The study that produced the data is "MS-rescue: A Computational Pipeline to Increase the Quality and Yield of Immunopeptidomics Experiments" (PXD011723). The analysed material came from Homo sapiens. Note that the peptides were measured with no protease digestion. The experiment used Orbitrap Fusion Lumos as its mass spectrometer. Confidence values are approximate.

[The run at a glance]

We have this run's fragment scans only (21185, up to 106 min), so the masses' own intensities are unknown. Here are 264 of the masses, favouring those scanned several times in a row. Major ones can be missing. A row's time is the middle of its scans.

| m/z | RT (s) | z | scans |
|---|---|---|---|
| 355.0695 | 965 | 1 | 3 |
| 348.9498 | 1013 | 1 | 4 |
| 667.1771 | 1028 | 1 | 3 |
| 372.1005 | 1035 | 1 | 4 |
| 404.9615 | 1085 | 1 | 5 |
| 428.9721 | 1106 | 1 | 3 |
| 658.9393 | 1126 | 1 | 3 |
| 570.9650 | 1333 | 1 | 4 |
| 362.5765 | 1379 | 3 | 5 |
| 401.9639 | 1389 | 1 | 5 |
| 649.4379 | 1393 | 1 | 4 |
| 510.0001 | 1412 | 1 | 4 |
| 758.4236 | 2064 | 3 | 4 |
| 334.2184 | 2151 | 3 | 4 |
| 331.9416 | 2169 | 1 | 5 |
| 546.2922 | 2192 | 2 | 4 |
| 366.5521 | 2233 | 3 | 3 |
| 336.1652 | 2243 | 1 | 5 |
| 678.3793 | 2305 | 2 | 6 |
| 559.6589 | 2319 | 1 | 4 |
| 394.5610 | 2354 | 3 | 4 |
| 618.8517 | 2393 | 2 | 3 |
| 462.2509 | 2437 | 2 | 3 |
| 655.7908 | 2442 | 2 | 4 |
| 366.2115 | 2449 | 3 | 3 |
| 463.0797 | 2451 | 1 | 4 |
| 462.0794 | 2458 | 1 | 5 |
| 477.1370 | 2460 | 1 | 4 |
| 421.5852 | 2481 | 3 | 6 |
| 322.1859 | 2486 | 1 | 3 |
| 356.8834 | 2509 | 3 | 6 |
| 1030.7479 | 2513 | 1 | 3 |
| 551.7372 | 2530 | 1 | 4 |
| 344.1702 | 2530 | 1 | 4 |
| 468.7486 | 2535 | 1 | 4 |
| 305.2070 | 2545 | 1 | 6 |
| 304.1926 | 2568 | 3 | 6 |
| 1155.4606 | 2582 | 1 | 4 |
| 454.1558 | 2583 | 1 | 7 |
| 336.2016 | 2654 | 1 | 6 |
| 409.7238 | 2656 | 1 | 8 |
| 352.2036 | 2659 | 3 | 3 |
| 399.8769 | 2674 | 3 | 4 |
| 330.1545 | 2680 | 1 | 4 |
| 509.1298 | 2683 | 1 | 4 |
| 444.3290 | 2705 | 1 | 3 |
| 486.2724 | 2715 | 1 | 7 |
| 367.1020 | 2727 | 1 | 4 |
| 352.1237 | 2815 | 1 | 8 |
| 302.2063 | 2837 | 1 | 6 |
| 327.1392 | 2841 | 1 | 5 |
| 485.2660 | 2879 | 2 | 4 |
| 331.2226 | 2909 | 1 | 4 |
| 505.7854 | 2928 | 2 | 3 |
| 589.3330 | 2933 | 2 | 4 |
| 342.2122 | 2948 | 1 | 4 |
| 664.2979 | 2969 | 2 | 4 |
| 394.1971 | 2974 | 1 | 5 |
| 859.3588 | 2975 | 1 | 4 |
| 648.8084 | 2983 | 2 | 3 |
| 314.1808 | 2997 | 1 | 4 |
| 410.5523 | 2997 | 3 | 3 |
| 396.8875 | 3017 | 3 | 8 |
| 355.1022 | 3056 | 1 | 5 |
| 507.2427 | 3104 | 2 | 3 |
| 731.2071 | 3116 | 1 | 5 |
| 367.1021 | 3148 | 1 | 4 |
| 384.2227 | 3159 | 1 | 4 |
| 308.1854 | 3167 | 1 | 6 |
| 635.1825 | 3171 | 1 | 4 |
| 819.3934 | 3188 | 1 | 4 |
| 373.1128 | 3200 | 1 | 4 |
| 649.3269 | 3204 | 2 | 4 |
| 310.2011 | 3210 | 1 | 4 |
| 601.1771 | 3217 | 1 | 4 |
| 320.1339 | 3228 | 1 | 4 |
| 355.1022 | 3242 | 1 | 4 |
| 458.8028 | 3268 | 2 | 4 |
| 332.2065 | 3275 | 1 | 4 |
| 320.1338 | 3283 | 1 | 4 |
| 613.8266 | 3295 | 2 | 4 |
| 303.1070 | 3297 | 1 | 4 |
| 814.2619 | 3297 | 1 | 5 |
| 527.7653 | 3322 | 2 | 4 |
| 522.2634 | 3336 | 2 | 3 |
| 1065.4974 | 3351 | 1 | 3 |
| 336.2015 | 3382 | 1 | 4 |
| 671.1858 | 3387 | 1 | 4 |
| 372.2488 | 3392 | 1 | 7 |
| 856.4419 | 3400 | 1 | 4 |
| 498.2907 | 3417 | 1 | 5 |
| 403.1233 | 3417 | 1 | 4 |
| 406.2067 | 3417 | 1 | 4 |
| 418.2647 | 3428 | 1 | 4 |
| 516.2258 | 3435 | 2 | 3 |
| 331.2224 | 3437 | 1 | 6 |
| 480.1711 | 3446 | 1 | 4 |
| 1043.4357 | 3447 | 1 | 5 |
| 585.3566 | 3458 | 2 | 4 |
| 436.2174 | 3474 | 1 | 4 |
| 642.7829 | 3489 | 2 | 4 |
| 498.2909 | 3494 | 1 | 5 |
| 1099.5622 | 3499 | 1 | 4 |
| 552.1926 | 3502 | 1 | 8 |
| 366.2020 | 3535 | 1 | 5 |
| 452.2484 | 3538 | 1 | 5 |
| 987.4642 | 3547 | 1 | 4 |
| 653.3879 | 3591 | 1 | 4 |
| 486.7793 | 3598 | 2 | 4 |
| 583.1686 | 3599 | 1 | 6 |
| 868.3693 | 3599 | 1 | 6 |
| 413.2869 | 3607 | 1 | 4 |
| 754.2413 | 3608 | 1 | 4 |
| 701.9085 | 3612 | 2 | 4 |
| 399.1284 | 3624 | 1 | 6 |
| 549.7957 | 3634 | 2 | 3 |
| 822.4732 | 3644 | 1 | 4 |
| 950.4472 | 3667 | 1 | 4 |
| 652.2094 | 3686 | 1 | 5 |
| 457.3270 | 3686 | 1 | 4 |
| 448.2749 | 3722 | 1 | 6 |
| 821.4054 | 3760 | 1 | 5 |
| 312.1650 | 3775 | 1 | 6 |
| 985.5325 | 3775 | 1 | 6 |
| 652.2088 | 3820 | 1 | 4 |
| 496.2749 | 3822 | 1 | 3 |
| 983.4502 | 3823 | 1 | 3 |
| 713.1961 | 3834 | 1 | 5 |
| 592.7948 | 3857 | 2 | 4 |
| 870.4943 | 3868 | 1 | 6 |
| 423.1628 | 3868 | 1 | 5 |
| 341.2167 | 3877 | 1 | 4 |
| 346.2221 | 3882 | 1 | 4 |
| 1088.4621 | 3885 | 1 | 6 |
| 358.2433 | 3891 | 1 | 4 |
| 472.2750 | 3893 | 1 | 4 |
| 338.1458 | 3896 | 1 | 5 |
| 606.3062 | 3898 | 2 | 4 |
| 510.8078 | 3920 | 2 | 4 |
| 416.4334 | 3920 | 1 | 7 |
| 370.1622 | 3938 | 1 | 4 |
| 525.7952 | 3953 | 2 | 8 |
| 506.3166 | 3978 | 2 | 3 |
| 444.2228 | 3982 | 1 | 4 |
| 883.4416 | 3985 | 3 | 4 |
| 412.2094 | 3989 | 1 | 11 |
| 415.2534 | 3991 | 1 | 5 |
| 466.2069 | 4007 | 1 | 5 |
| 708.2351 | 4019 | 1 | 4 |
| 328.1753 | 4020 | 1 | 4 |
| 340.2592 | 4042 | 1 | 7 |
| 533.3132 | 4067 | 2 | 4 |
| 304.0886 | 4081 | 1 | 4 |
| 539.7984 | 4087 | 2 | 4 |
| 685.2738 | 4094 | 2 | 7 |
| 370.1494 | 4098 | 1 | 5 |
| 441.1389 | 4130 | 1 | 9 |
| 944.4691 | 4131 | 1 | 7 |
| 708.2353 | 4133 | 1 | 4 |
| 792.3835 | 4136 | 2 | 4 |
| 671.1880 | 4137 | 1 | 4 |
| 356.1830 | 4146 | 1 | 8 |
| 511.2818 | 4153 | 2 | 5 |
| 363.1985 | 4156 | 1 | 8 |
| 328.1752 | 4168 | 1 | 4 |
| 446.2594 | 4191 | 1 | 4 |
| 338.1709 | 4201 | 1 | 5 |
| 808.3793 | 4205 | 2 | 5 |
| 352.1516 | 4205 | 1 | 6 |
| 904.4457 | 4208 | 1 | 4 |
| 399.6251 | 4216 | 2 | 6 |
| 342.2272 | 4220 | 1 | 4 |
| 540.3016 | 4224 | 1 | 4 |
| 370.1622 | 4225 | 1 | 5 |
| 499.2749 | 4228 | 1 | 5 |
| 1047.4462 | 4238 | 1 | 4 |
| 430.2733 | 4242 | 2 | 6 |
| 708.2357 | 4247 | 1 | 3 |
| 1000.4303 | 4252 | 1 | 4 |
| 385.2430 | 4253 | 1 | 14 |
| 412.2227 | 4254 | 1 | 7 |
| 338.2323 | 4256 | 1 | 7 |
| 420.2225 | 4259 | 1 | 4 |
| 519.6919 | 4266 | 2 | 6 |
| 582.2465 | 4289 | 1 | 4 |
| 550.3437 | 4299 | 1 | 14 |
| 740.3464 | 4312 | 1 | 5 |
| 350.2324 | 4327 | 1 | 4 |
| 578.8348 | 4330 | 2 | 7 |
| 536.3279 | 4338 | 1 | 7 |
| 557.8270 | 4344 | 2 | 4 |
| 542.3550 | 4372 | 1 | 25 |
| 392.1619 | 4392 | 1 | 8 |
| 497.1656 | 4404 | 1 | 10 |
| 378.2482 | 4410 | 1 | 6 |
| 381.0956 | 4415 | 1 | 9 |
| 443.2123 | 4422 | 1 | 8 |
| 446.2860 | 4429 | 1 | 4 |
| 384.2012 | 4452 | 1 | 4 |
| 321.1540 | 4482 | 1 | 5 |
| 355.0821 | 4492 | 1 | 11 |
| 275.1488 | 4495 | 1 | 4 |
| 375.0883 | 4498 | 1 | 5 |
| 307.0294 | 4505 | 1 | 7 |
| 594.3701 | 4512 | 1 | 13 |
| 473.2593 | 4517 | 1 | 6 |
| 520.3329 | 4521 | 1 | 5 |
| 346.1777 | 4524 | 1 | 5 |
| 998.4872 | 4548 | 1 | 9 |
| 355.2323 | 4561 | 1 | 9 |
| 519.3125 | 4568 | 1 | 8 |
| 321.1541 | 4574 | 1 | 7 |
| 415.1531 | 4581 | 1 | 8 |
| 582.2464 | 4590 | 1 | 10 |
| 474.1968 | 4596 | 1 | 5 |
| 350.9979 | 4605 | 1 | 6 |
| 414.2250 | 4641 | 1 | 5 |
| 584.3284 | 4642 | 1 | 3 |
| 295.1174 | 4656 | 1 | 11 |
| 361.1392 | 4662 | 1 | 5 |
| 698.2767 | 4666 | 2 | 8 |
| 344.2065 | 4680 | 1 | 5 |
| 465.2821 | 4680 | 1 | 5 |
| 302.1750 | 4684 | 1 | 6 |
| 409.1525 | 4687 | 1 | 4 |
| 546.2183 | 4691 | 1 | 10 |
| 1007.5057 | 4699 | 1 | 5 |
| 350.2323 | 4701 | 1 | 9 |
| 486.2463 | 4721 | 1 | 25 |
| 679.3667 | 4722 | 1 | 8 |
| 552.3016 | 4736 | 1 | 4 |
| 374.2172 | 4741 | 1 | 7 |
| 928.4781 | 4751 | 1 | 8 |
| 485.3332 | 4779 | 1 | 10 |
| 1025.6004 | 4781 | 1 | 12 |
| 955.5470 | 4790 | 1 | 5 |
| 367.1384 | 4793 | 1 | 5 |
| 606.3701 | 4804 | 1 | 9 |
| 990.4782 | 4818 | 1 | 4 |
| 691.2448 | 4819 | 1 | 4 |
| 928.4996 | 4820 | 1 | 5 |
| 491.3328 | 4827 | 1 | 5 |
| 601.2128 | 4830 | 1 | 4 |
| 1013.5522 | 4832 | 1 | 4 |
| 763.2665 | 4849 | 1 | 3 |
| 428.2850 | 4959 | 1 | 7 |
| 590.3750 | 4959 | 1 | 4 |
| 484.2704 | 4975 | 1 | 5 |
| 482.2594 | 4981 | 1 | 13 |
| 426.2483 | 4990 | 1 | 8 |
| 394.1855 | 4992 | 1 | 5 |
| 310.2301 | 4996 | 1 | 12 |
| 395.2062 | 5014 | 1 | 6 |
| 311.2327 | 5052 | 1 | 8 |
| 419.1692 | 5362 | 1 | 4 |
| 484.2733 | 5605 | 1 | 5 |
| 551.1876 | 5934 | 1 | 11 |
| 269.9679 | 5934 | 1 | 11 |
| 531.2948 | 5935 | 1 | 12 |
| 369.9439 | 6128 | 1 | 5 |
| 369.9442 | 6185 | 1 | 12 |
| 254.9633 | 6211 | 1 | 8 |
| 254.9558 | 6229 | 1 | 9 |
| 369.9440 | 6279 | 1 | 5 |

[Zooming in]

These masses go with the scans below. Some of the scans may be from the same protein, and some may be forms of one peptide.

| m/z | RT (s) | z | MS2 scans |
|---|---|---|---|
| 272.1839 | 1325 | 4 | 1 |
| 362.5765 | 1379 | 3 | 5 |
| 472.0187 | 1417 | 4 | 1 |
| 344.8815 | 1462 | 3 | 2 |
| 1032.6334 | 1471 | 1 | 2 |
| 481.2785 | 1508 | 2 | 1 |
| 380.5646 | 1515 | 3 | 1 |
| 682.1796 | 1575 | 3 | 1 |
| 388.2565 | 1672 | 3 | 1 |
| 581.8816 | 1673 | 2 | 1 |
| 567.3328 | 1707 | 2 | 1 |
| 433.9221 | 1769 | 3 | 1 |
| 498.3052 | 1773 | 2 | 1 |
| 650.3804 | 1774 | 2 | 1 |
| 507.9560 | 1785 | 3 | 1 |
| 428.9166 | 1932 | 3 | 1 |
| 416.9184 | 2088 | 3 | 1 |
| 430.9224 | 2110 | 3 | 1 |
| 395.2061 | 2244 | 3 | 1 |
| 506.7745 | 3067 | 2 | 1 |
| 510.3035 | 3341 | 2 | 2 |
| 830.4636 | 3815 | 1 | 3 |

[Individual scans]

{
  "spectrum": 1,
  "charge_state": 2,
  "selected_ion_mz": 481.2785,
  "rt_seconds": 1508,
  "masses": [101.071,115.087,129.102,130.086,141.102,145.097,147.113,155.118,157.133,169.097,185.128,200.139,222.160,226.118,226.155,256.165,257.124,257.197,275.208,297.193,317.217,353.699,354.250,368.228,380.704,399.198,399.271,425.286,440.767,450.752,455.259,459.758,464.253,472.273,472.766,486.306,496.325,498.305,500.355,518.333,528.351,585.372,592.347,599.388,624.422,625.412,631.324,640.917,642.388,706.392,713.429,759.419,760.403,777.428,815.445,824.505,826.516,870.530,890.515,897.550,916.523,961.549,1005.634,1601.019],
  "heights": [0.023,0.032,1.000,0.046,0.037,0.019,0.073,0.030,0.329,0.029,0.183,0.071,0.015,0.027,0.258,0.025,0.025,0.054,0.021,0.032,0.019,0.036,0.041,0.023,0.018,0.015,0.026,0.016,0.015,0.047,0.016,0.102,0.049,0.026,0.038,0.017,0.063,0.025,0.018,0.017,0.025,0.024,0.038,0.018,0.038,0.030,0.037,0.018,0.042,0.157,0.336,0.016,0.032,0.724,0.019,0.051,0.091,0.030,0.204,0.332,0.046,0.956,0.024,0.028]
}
Assignments:
y1 +K 147.113
y3 +GL 317.217
y4 +M(ox) 464.253
y5 +K 592.347
y6 +N 706.392
y6++ 353.699
y7 +A 777.428
y8 +L 890.515
b2 +AL 185.128
b3 +A 256.165
b5 +NK 498.305
b8 +M(ox)GL 815.445
y1-H2O 129.102
y1-NH3 130.086
y5-CH4SO 528.351
y7-CH4SO 713.429
y7-NH3 760.403
y7-NH3++ 380.704
y8-CH4SO 826.516
a2 157.133
parent-H2O++ 472.273
parent-NH3++ 472.766
parent 961.549
Sequence: ALANKM(ox)GLK 99%
Protein: Beclin-1 (BECN1, Q14457)

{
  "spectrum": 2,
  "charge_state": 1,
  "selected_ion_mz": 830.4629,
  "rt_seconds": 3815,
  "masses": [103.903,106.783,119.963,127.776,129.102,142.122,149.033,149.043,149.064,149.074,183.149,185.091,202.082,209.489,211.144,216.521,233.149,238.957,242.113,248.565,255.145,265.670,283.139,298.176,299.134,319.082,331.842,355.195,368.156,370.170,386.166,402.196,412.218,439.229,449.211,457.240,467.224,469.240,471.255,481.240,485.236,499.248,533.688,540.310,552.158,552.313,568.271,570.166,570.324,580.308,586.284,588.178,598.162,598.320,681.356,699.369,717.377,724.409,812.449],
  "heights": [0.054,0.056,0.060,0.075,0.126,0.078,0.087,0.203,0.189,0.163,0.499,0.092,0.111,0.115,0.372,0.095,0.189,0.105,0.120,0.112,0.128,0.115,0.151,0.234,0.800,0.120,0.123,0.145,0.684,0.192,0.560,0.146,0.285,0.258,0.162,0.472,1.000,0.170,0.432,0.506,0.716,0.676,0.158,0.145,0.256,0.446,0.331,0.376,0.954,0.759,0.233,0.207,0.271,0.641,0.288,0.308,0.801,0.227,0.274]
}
Assignments:
y2 +TL 233.149
y8 717.377
b2 +LP 211.144
b3 +S 298.176
b4 +G 355.195
b5 +G 412.218
b6 +S 499.248
b7 +V 598.320
b8 +T 699.369
b6-H2O 481.240
b7-H2O 580.308
b8-H2O 681.356
a2 183.149
a6 471.255
a7 570.324
parent-H2O 812.449
internal-SGG 202.082
internal-PSG 242.113
internal-PSGG 299.134
internal-PSGGS 386.166
internal-PSGGSV 485.236
Sequence: LPSGGSVTL 99%
Protein: Protein-lysine N-methyltransferase EEF2KMT (EEF2KMT, Q96G04)

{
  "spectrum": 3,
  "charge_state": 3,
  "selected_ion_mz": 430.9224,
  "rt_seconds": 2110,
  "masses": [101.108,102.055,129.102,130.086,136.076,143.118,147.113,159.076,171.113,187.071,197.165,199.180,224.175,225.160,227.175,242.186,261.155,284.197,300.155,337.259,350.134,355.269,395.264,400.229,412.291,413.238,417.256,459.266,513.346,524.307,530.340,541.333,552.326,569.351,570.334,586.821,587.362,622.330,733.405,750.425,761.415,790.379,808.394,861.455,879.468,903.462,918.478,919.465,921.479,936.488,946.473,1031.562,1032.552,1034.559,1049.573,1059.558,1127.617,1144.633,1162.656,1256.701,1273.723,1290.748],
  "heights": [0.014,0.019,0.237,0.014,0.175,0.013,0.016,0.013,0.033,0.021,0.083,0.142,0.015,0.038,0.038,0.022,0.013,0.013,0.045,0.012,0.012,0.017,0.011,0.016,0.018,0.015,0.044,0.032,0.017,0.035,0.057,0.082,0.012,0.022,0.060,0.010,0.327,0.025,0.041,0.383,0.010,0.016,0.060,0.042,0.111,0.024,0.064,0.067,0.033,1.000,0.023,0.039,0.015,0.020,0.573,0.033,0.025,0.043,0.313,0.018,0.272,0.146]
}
Assignments:
y1 +K 147.113
y2 +N 261.155
y3 +R 417.256
y4 +L 530.340
y5 +G 587.362
y6 +Y 750.425
y7 +E 879.468
y8 +G 936.488
y9 +I 1049.573
y10 +L 1162.656
b2 +KL 242.186
b3 +I 355.269
b4 +G 412.291
b5 +E 541.333
b7 +YG 761.415
y1-H2O 129.102
y1-NH3 130.086
y3-NH3 400.229
y5-NH3 570.334
y6-NH3 733.405
y7-H2O 861.455
y8-H2O 918.478
y8-NH3 919.465
y9-H2O 1031.562
y9-NH3 1032.552
b2-H2O 224.175
b2-NH3 225.160
b3-H2O 337.259
b4-NH3 395.264
b5-NH3 524.307
b10-NH3 1127.617
a1 101.108
parent 1290.748
internal-IG-CO 143.118
internal-GE-CO 159.076
internal-IG 171.113
internal-GE 187.071
internal-LI-CO 199.180
internal-LI 227.175
internal-LIG 284.197
internal-IGE 300.155
internal-GEY 350.134
internal-LIGE 413.238
imm(E) 102.055
imm(Y) 136.076
Sequence: KLIGEYGLRNK 99%
Protein: Small ribosomal subunit protein uS4 (RPS9, P46781)

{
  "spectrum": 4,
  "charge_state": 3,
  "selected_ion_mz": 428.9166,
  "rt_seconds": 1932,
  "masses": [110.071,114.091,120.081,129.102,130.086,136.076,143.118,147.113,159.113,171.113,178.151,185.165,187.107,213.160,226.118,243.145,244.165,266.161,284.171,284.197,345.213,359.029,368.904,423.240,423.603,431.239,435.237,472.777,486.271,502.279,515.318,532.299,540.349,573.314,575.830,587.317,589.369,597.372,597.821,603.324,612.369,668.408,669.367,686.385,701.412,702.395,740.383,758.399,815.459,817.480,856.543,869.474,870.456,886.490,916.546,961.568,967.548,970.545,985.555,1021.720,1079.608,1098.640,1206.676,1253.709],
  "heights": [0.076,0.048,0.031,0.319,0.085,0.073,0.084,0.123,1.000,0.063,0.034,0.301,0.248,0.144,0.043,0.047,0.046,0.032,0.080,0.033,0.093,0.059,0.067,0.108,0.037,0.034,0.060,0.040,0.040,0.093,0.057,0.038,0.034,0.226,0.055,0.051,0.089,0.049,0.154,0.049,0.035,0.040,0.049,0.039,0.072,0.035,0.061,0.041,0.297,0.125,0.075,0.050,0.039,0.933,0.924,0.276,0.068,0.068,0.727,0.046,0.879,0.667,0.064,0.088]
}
Assignments:
y1 +K 147.113
y2 +H 284.171
y3 +F 431.239
y4 +A 502.279
y5 +A 573.314
y6 +K 701.412
y7 +N 815.459
y8 +A 886.490
y9 +V 985.555
y10 +I 1098.640
b2 +SV 187.107
y1-H2O 129.102
y1-NH3 130.086
y2-H2O 266.161
y8-NH3++ 435.237
a2 159.113
parent-NH3+++ 423.240
internal-VA-CO 143.118
internal-VA 171.113
internal-VI-CO 185.165
internal-VI 213.160
internal-NK 243.145
internal-IVA 284.197
imm(H) 110.071
imm(F) 120.081
Sequence: SVIVANKAAFHK 90%
Protein: Desmoglein-2 (DSG2, Q14126)

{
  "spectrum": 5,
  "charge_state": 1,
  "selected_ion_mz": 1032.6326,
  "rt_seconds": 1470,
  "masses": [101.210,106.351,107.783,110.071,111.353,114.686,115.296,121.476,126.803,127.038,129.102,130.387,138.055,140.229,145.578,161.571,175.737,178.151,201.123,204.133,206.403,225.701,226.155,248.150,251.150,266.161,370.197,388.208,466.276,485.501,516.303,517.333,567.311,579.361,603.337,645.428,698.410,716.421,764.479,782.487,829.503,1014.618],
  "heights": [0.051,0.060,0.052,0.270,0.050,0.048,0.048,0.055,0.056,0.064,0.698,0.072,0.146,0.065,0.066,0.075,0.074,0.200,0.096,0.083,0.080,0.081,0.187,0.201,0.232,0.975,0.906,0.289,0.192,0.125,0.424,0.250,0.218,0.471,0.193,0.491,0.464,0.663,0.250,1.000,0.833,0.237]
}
Assignments:
y2 +GK 204.133
y5 +SLI 517.333
y6 +K 645.428
y7 +H 782.487
b2 +HI 251.150
b3 +H 388.208
b4 +K 516.303
b5 +S 603.337
b6 +L 716.421
b7 +I 829.503
y1-H2O 129.102
y7-H2O 764.479
b6-H2O 698.410
parent-H2O 1014.618
internal-SL 201.123
internal-HK 266.161
internal-IHKS 466.276
imm(H) 110.071
Sequence: HIHKSLIGK 99%
Protein: Histone H2A.Z (H2AZ1, P0C0S5) (or a close relative)

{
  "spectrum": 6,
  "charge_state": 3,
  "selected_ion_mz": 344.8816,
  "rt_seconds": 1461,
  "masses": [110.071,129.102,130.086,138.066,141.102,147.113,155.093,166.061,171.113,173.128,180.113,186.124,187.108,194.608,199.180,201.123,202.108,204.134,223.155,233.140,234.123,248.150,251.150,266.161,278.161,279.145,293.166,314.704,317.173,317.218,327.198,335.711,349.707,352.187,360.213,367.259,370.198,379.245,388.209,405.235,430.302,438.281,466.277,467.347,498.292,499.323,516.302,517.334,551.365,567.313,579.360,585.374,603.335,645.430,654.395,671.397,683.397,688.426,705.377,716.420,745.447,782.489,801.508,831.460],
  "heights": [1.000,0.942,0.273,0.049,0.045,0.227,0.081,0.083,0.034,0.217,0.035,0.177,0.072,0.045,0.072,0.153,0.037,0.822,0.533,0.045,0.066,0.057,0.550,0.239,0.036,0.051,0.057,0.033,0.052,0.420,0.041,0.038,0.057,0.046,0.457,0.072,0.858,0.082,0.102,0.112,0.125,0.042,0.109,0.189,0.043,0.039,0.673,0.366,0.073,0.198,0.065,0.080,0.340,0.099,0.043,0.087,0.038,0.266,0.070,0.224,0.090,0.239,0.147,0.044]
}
Same neutral mass as scan 5, in a different charge state and at about the same time. The peaks in common include that scan's b3, b4, b5, b6, y2, y5, y6 and y7.
Assignments:
y1 +K 147.113
y2 +G 204.134
y3 +I 317.218
y4 +L 430.302
y5 +S 517.334
y6 +K 645.430
y7 +H 782.489
b2 +HI 251.150
b3 +H 388.209
b3++ 194.608
b4 +K 516.302
b5 +S 603.335
b6 +L 716.420
y1-H2O 129.102
y1-NH3 130.086
y2-H2O 186.124
y2-NH3 187.108
y5-H2O 499.323
y6-NH3++ 314.704
b2-H2O 233.140
b3-H2O 370.198
b4-H2O 498.292
b5-H2O++ 293.166
b6-H2O++ 349.707
a2 223.155
a3 360.213
a6 688.426
internal-IG 171.113
internal-SL-CO 173.128
internal-SL 201.123
internal-HK 266.161
internal-IHK 379.245
internal-IHKS 466.277
imm(H) 110.071
Sequence: HIHKSLIGK 99%
Protein: Histone H2A.Z (H2AZ1, P0C0S5) (or a close relative)

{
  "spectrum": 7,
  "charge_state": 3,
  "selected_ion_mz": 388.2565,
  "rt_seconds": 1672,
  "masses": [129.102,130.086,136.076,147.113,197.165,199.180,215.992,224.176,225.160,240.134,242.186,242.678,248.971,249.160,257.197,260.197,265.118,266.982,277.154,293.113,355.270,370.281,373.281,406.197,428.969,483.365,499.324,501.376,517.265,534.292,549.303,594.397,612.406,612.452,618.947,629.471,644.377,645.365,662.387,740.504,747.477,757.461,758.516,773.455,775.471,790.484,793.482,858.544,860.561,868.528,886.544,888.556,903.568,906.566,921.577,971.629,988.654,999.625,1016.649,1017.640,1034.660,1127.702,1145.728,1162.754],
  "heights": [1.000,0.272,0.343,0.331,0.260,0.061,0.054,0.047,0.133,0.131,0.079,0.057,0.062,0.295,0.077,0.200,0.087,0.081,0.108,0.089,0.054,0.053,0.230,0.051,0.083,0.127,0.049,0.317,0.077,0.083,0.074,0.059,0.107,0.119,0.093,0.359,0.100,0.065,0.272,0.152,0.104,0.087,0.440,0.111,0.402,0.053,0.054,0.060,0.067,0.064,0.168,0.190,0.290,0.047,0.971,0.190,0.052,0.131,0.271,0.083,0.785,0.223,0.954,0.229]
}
Assignments:
y1 +K 147.113
y2 +L 260.197
y3 +L 373.281
y4 +K 501.376
y5 +K 629.471
y6 +E 758.516
y7 +Y 921.577
y8 +L 1034.660
b2 +KL 242.186
b4 +YE 534.292
b5 +K 662.387
b6 +K 790.484
b7 +L 903.568
b8 +L 1016.649
y1-H2O 129.102
y1-NH3 130.086
y3-H2O 355.270
y4-H2O 483.365
y4-NH3++ 242.678
y6-H2O 740.504
y8-NH3 1017.640
b2-H2O 224.176
b2-NH3 225.160
b4-NH3 517.265
b5-H2O 644.377
b5-NH3 645.365
b6-NH3 773.455
b7-NH3 886.544
b8-NH3 999.625
a8 988.654
parent 1162.754
internal-LY-CO 249.160
internal-KK 257.197
internal-YE-CO 265.118
internal-LY 277.154
internal-YE 293.113
internal-KKL 370.281
internal-LYE 406.197
internal-EKKL 499.324
internal-YEKK 549.303
imm(Y) 136.076
Sequence: KLYEKKLLK 99%
Protein: Lamina-associated polypeptide 2, isoforms beta/gamma (TMPO, P42167) (or a close relative)

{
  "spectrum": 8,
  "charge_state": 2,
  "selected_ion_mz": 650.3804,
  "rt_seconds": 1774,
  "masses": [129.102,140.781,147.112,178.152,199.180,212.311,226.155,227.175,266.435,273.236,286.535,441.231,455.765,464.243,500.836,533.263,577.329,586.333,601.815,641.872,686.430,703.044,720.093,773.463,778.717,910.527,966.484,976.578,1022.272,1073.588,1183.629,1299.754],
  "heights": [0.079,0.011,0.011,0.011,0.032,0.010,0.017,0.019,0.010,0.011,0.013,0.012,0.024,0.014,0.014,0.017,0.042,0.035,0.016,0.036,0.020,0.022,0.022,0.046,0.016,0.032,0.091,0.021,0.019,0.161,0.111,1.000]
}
Assignments:
y1 +K 147.112
y6 686.430
y7 +S 773.463
y8 +H 910.527
y8++ 455.765
y9 +Y 1073.588
b2 +LI 227.175
b10++ 577.329
y1-H2O 129.102
a2 199.180
parent-NH3++ 641.872
parent 1299.754
Sequence: LIYHSARAIQK 99%
Protein: Endoplasmic reticulum-Golgi intermediate compartment protein 3 (ERGIC3, Q9Y282)

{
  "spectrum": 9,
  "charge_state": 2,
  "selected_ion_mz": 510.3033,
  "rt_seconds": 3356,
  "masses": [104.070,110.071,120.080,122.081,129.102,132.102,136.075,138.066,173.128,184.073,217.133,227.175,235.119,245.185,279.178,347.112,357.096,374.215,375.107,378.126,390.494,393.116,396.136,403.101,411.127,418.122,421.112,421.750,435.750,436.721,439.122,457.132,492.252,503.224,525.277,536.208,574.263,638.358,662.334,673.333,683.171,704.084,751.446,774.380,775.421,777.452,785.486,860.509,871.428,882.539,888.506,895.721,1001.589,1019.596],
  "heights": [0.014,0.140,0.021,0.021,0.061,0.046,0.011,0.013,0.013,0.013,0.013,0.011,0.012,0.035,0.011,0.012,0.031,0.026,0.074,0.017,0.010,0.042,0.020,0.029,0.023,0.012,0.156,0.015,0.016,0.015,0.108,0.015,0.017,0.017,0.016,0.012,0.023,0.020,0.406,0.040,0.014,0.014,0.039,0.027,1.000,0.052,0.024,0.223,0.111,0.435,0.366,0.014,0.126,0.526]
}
Assignments:
y1 +L 132.102
y2 +I 245.185
y7 785.486
y8 +P 882.539
b2 +HP 235.119
b6 662.334
b7 +L 775.421
b8 +I 888.506
y2-H2O 227.175
b8-H2O++ 435.750
a8 860.509
parent 1019.596
internal-PRVGD 525.277
internal-PRVGDL 638.358
imm(H) 110.071
Sequence: HPRVGDLIL 90%
Protein: mRNA export factor GLE1 (GLE1, Q53GS7)

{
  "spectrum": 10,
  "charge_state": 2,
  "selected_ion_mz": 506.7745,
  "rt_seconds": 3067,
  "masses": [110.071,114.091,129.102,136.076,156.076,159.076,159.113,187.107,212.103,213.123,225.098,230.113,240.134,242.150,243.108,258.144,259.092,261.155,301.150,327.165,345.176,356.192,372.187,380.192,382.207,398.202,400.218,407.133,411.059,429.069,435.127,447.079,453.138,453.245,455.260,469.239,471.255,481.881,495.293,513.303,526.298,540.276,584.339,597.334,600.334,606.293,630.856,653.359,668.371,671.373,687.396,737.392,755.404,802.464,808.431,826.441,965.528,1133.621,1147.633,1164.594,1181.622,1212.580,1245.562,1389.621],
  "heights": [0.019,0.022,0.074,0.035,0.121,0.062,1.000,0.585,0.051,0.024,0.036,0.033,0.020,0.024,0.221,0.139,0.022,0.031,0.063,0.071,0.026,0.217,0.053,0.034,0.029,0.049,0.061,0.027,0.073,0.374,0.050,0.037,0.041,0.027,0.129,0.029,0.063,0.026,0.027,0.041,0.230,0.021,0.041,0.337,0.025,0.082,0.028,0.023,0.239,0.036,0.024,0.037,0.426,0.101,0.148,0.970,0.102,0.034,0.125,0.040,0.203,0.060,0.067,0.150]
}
Assignments:
y1 +H 156.076
y2 +S 243.108
y3 +L 356.192
y4 +V 455.260
y5 +A 526.298
y6 +A 597.334
y7 +A 668.371
y8 +S 755.404
y9 +A 826.441
b2 +SV 187.107
b3 +A 258.144
b4 +S 345.176
y2-H2O 225.098
y8-H2O 737.392
y9-H2O 808.431
b3-H2O 240.134
b4-H2O 327.165
b5-H2O 398.202
b6-H2O 469.239
b7-H2O 540.276
a2 159.113
internal-AS 159.076
internal-ASA-H2O 212.103
internal-ASA 230.113
internal-AAV 242.150
internal-ASAA 301.150
imm(H) 110.071
Sequence: SVASAAAVLSH 99%
Protein: Dolichyl-diphosphooligosaccharide--protein glycosyltransferase subunit 2 (RPN2, P04844)

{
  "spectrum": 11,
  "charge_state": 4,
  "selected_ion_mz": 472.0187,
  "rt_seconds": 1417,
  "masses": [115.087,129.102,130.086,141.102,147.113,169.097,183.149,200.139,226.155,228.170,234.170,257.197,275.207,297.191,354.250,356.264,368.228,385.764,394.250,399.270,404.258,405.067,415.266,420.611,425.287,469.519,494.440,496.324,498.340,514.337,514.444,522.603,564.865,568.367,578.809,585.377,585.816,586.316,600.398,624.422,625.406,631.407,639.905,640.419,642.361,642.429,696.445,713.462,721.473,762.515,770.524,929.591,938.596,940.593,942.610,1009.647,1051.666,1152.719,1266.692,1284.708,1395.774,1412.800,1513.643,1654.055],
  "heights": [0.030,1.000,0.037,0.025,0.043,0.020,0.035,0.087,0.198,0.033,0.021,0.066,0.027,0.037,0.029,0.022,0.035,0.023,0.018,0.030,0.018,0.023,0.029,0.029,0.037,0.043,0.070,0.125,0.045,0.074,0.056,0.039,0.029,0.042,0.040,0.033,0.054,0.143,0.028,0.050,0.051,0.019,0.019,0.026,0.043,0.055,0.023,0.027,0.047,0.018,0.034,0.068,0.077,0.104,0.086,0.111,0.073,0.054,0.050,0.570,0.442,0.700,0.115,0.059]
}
Assignments:
y16+++ 586.316
b2 +KK 257.197
b2++ 129.102
b4 +AP 425.287
b5 +A 496.324
b6 +K 624.422
internal-KAP 297.191
internal-KAPA 368.228
Sequence: KKAPAKSVKERIADSQE 75%
Protein: Protein FAM227B (FAM227B, Q96M60), if the peptide is right

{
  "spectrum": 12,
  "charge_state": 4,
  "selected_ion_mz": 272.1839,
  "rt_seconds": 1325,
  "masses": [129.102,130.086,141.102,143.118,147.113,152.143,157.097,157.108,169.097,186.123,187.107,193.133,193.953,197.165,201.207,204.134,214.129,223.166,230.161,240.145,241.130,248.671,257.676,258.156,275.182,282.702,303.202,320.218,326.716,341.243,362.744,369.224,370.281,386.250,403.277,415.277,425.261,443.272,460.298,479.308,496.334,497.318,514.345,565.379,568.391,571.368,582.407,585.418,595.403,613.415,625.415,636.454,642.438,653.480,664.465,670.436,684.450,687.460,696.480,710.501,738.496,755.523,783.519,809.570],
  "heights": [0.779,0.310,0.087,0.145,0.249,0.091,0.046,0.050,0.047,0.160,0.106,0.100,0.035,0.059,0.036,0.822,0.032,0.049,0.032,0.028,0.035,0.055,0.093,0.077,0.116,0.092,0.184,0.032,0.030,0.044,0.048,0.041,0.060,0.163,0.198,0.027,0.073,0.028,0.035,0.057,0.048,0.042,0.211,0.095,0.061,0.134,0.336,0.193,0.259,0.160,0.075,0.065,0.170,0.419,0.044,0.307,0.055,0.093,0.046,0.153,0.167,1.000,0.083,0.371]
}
Assignments:
y1 +K 147.113
y2 +G 204.134
y3 +V 303.202
b2 +RT 258.156
b3 +K 386.250
b4 +K 514.345
b4++ 257.676
b5 +V 613.415
b6 +G 670.436
b7 +I 783.519
y1-H2O 129.102
y1-NH3 130.086
y2-H2O 186.123
y2-NH3 187.107
b2-H2O 240.145
b2-NH3 241.130
b3-NH3 369.224
b4-H2O 496.334
b4-NH3 497.318
b4-H2O++ 248.671
b5-H2O 595.403
b6-H2O++ 326.716
a2 230.161
a5 585.418
a6 642.438
a7 755.523
Sequence: RTKKVGIVGK 99%
Protein: Large ribosomal subunit protein eL43 (RPL37A, P61513)

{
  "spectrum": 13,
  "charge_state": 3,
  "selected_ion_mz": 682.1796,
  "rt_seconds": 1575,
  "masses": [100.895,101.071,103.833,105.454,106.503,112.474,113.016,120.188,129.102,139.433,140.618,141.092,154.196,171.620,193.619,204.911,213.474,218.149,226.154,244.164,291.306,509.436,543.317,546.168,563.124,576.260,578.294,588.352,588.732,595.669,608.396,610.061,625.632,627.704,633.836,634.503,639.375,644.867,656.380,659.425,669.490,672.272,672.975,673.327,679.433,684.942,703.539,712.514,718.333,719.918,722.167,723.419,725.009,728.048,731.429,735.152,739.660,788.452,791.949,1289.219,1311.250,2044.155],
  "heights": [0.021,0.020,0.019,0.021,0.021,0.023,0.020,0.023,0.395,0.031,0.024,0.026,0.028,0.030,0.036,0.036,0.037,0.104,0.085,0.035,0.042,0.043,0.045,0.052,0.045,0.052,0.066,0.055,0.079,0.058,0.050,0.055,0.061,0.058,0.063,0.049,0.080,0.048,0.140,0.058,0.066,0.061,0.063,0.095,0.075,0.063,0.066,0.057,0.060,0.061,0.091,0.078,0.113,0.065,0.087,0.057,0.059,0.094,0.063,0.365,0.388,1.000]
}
Assignments: none made
Sequence: no confident match

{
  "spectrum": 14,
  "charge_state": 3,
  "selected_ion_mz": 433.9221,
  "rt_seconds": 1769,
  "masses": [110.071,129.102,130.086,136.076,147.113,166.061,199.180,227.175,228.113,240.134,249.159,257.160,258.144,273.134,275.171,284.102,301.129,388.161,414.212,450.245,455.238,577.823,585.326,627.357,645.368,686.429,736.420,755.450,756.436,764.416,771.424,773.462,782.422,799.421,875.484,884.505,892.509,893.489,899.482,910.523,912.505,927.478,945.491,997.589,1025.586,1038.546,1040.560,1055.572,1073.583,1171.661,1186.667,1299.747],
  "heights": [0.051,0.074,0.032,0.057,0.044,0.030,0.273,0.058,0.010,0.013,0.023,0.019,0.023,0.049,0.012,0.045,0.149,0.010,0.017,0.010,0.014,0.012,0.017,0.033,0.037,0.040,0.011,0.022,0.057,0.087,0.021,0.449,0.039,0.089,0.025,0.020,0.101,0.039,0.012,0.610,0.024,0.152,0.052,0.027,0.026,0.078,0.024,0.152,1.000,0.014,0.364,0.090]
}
The same neutral mass as scan 8, at another charge and at about the same time. Shared peaks include that scan's b2, y1, y6, y7, y8 and y9.
Assignments:
y1 +K 147.113
y2 +Q 275.171
y6 686.429
y7 +S 773.462
y8 +H 910.523
y9 +Y 1073.583
y10 +I 1186.667
b2 +LI 227.175
b8 912.505
b9 +I 1025.586
y1-H2O 129.102
y1-NH3 130.086
y2-H2O 257.160
y2-NH3 258.144
y7-H2O 755.450
y7-NH3 756.436
y8-H2O 892.509
y8-NH3 893.489
y9-H2O 1055.572
y10-NH3++ 585.326
a2 199.180
a8 884.505
a9 997.589
parent 1299.747
internal-YH-CO 273.134
internal-YH 301.129
internal-YHS 388.161
internal-IYH 414.212
imm(H) 110.071
imm(Y) 136.076
Sequence: LIYHSARAIQK 99%
Protein: Endoplasmic reticulum-Golgi intermediate compartment protein 3 (ERGIC3, Q9Y282)

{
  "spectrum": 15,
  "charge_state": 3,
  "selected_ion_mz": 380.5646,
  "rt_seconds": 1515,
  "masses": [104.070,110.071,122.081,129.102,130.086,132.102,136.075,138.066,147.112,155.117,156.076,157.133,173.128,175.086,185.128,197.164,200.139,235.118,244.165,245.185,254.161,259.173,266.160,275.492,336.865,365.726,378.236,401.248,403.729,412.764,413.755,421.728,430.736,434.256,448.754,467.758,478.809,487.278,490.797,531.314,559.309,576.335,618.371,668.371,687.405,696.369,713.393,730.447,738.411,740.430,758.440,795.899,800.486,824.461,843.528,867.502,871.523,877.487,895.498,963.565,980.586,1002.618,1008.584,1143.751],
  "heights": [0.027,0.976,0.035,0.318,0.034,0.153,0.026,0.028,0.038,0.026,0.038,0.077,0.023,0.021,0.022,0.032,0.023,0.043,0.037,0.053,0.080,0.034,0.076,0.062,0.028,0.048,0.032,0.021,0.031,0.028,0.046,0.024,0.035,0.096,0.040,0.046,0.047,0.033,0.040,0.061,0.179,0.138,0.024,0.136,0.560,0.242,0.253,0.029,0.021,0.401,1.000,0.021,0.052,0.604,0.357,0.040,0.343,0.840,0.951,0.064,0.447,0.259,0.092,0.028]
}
Assignments:
y1 +L 132.102
y2 +I 245.185
y9 1002.618
b2 +HP 235.118
b5 +RPA 559.309
b6 +H 696.369
b7 +K 824.461
b8 +A 895.498
b9 +I 1008.584
b7-H2O++ 403.729
b8-H2O 877.487
a5 531.314
a6 668.371
a8 867.502
a9 980.586
internal-AI-CO 157.133
internal-AI 185.128
internal-KA 200.139
internal-PR 254.161
internal-HK 266.160
internal-PAHKAI 618.371
internal-PRPAHK 687.405
imm(H) 110.071
Sequence: HPRPAHKAIL 99%
Protein: Leucine-zipper-like transcriptional regulator 1 (LZTR1, Q8N653)

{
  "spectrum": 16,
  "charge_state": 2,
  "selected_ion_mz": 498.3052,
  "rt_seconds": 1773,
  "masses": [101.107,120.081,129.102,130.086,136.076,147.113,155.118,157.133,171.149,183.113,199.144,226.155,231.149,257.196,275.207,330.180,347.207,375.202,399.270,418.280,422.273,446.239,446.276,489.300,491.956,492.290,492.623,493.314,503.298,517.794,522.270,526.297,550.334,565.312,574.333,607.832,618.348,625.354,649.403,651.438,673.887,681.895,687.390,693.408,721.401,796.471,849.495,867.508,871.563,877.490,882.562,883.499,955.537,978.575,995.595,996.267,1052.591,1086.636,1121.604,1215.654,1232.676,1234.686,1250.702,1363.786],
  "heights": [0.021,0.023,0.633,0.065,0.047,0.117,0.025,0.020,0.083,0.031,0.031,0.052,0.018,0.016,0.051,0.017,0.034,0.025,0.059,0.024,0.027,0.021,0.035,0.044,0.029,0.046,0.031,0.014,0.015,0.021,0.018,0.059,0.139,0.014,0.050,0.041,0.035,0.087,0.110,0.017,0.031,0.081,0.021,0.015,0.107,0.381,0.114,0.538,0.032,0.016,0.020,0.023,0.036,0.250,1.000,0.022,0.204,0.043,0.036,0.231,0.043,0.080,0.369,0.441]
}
Assignments:
y1 +K 147.113
y2 +K 275.207
y3 +F 422.273
y4 +A 493.314
y5 +G 550.334
y6 +V 649.403
y7 +F 796.471
y8 +A 867.508
b3 +KAF 347.207
b4 +V 446.276
b5 +G 503.298
b6 +A 574.333
b7 +F 721.401
b8 +K 849.495
y1-H2O 129.102
y1-NH3 130.086
y2-H2O 257.196
b2-NH3 183.113
b3-NH3 330.180
a1 101.107
a4 418.280
a7 693.408
parent-H2O++ 489.300
internal-AFVG 375.202
imm(F) 120.081
Sequence: KAFVGAFKK 99%
Protein: Neurobeachin-like protein 2 (NBEAL2, Q6ZNJ1)

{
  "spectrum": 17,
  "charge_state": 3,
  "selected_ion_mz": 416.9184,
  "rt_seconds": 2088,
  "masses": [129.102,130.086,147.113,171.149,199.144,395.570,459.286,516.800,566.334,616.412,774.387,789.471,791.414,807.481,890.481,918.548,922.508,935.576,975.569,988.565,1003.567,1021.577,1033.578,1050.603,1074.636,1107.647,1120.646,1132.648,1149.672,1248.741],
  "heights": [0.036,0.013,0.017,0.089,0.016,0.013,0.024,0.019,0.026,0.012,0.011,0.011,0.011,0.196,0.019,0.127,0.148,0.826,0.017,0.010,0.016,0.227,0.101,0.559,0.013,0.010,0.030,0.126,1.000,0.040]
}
Assignments:
y1 +K 147.113
y5 616.412
y7 +YR 935.576
y8 +D 1050.603
y9 +V 1149.672
b2 +VV 199.144
b7 890.481
y1-H2O 129.102
y1-NH3 130.086
y7-NH3 918.548
y7-H2O++ 459.286
y8-NH3 1033.578
y8-H2O++ 516.800
y9-NH3 1132.648
y9-H2O++ 566.334
a2 171.149
parent 1248.741
Sequence: VVDYRTRVLK 99%
Protein: Astrocytic phosphoprotein PEA-15 (PEA15, Q15121)

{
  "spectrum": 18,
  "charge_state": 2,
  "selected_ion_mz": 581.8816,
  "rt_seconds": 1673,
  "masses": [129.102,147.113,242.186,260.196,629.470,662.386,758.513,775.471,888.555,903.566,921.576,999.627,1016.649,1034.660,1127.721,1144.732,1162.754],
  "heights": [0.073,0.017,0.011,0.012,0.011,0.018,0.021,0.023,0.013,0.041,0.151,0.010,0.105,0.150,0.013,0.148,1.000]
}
Same neutral mass as scan 7, in a different charge state and at about the same time. Recurring here: that scan's b7, b8, y1, y2, y5, y6, y7 and y8.
Assignments:
y1 +K 147.113
y2 +L 260.196
y5 +KKL 629.470
y6 +E 758.513
y7 +Y 921.576
y8 +L 1034.660
b2 +KL 242.186
b5 +YEK 662.386
b7 +KL 903.566
b8 +L 1016.649
y1-H2O 129.102
b8-NH3 999.627
parent 1162.754
Sequence: KLYEKKLLK 99%
Protein: Lamina-associated polypeptide 2, isoforms beta/gamma (TMPO, P42167) (or a close relative)

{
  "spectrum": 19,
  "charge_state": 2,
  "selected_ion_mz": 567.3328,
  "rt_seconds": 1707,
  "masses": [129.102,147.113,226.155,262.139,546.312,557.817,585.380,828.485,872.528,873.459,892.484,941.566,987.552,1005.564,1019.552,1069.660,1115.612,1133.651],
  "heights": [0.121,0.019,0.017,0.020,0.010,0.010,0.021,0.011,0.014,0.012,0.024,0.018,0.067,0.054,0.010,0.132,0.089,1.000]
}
Assignments:
y1 +K 147.113
y2 +D 262.139
y7 892.484
y8 +L 1005.564
b7 872.528
b8 +D 987.552
y1-H2O 129.102
y7-CH4SO 828.485
y8-CH4SO 941.566
parent 1133.651
Sequence: KLM(ox)KEILDK 90%
Protein: Heat shock protein HSP 90-beta (HSP90AB1, P08238) (or a close relative)

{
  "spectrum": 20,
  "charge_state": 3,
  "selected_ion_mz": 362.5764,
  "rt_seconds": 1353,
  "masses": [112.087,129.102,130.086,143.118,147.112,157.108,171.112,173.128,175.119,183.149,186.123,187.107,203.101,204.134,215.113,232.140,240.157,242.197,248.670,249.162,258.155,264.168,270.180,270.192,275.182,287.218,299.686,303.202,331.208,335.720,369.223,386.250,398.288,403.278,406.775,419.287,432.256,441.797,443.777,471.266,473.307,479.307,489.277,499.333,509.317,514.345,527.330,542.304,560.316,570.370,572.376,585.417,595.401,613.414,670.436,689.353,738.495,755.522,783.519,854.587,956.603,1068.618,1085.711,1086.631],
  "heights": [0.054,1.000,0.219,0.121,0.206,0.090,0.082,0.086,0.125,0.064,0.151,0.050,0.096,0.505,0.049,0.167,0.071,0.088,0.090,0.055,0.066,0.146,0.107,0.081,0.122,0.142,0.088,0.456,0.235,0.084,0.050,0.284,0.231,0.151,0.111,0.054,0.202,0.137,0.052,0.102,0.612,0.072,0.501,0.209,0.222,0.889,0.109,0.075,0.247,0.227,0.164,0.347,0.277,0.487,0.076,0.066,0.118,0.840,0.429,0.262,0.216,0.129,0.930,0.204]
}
The same neutral mass as scan 12, at another charge and at about the same time. Recurring here: that scan's b3, b4, b5, b6, b7, y1, y2 and y3.
Assignments:
y1 +K 147.112
y2 +G 204.134
y3 +V 303.202
y5 +GI 473.307
y6 +V 572.376
b2 +RT 258.155
b3 +K 386.250
b4 +K 514.345
b5 +V 613.414
b6 +G 670.436
b6++ 335.720
b7 +I 783.519
b8++ +V 441.797
y1-H2O 129.102
y1-NH3 130.086
y2-H2O 186.123
y2-NH3 187.107
b3-NH3 369.223
b4-H2O++ 248.670
b4-NH3++ 249.162
b5-H2O 595.401
a5 585.417
a7 755.522
parent 1085.711
internal-VGI 270.180
imm(R-NH3) 112.087
Sequence: RTKKVGIVGK 99%
Protein: Large ribosomal subunit protein eL43 (RPL37A, P61513)

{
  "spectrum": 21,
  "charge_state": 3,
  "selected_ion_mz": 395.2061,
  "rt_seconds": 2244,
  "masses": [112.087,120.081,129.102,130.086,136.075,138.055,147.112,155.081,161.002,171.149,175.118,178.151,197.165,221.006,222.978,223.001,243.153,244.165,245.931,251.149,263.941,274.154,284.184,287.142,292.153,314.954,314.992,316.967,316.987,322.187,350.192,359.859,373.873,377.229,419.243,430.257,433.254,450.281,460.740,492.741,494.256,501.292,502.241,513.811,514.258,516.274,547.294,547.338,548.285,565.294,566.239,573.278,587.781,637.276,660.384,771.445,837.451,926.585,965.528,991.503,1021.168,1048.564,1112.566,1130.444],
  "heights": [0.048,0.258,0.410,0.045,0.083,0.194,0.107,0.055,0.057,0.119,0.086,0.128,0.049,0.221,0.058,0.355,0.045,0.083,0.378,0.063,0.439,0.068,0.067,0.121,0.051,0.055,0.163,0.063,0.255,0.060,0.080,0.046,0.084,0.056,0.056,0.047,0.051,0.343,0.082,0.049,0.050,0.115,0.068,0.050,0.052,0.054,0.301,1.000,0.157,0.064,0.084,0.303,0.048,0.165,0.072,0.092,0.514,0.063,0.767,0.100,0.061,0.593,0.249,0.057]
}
Assignments:
y1 +K 147.112
y3 +FR 450.281
y4 +P 547.338
y7 +FRD 965.528
y8 +M(ox) 1112.566
b5 637.276
y1-H2O 129.102
y1-NH3 130.086
y3-NH3 433.254
y8-CH4SO 1048.564
b2-CH4SO 155.081
b5-CH4SO 573.278
parent-CH4SO+++ 373.873
internal-M(ox)FRD 566.239
imm(R-NH3) 112.087
imm(F) 120.081
Sequence: AM(ox)FRDPFRK 99%
Protein: Glutamine synthetase (GLUL, P15104)

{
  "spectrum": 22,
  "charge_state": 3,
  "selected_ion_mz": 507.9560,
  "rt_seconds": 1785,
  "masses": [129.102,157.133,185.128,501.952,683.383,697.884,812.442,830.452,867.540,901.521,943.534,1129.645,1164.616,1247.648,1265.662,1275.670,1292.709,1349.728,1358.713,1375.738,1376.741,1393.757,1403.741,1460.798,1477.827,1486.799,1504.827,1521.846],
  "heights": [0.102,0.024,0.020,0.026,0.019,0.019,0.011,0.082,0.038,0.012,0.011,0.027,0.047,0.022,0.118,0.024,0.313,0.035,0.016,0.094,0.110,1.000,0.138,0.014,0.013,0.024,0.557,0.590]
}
Assignments:
y9 1129.645
y10 +Y 1292.709
y11 +T 1393.757
b11 1375.738
y1-H2O 129.102
y10-NH3 1275.670
y11-NH3 1376.741
b11-NH3 1358.713
parent-H2O+++ 501.952
parent 1521.846
Sequence: KTYVTPRRPFEK 90%
Protein: Small ribosomal subunit protein uS4 (RPS9, P46781)

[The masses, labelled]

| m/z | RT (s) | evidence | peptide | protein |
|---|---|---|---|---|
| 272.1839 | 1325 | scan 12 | RTKKVGIVGK | RPL37A |
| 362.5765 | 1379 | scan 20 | RTKKVGIVGK | RPL37A |
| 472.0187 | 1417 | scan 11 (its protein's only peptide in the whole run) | KKAPAKSVKERIADSQE (uncertain) | FAM227B, if the peptide is right (rests on one peptide) |
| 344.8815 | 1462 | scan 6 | HIHKSLIGK | H2AZ1 (or a close relative) |
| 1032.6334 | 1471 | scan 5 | HIHKSLIGK | H2AZ1 (or a close relative) |
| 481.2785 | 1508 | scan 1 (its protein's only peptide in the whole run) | ALANKM(ox)GLK | BECN1 (rests on one peptide) |
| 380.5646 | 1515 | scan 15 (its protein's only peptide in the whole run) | HPRPAHKAIL | LZTR1 (rests on one peptide) |
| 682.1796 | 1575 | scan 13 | unassigned | - |
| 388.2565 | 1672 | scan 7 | KLYEKKLLK | TMPO (or a close relative) |
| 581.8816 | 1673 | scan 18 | KLYEKKLLK | TMPO (or a close relative) |
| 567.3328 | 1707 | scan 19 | KLM(ox)KEILDK | HSP90AB1 (or a close relative) |
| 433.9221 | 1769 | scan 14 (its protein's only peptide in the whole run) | LIYHSARAIQK | ERGIC3 (rests on one peptide) |
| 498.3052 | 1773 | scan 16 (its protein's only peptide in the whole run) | KAFVGAFKK | NBEAL2 (rests on one peptide) |
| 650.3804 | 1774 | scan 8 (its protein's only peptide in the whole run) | LIYHSARAIQK | ERGIC3 (rests on one peptide) |
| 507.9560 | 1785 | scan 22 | KTYVTPRRPFEK | RPS9 |
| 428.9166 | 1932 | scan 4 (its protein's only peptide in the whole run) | SVIVANKAAFHK | DSG2 (rests on one peptide) |
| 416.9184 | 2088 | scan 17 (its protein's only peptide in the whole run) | VVDYRTRVLK | PEA15 (rests on one peptide) |
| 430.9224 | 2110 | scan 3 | KLIGEYGLRNK | RPS9 |
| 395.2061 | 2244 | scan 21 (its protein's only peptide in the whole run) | AM(ox)FRDPFRK | GLUL (rests on one peptide) |
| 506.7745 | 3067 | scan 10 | SVASAAAVLSH | RPN2 |
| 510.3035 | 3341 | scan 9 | HPRVGDLIL | GLE1 |
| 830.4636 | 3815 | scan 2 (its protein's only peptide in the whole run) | LPSGGSVTL | EEF2KMT (rests on one peptide) |

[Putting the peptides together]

- Scans 3 and 22: 2 peptides of Small ribosomal subunit protein uS4 (RPS9, P46781). These scans cover residues 11-22 and 30-40 of its 194 residues.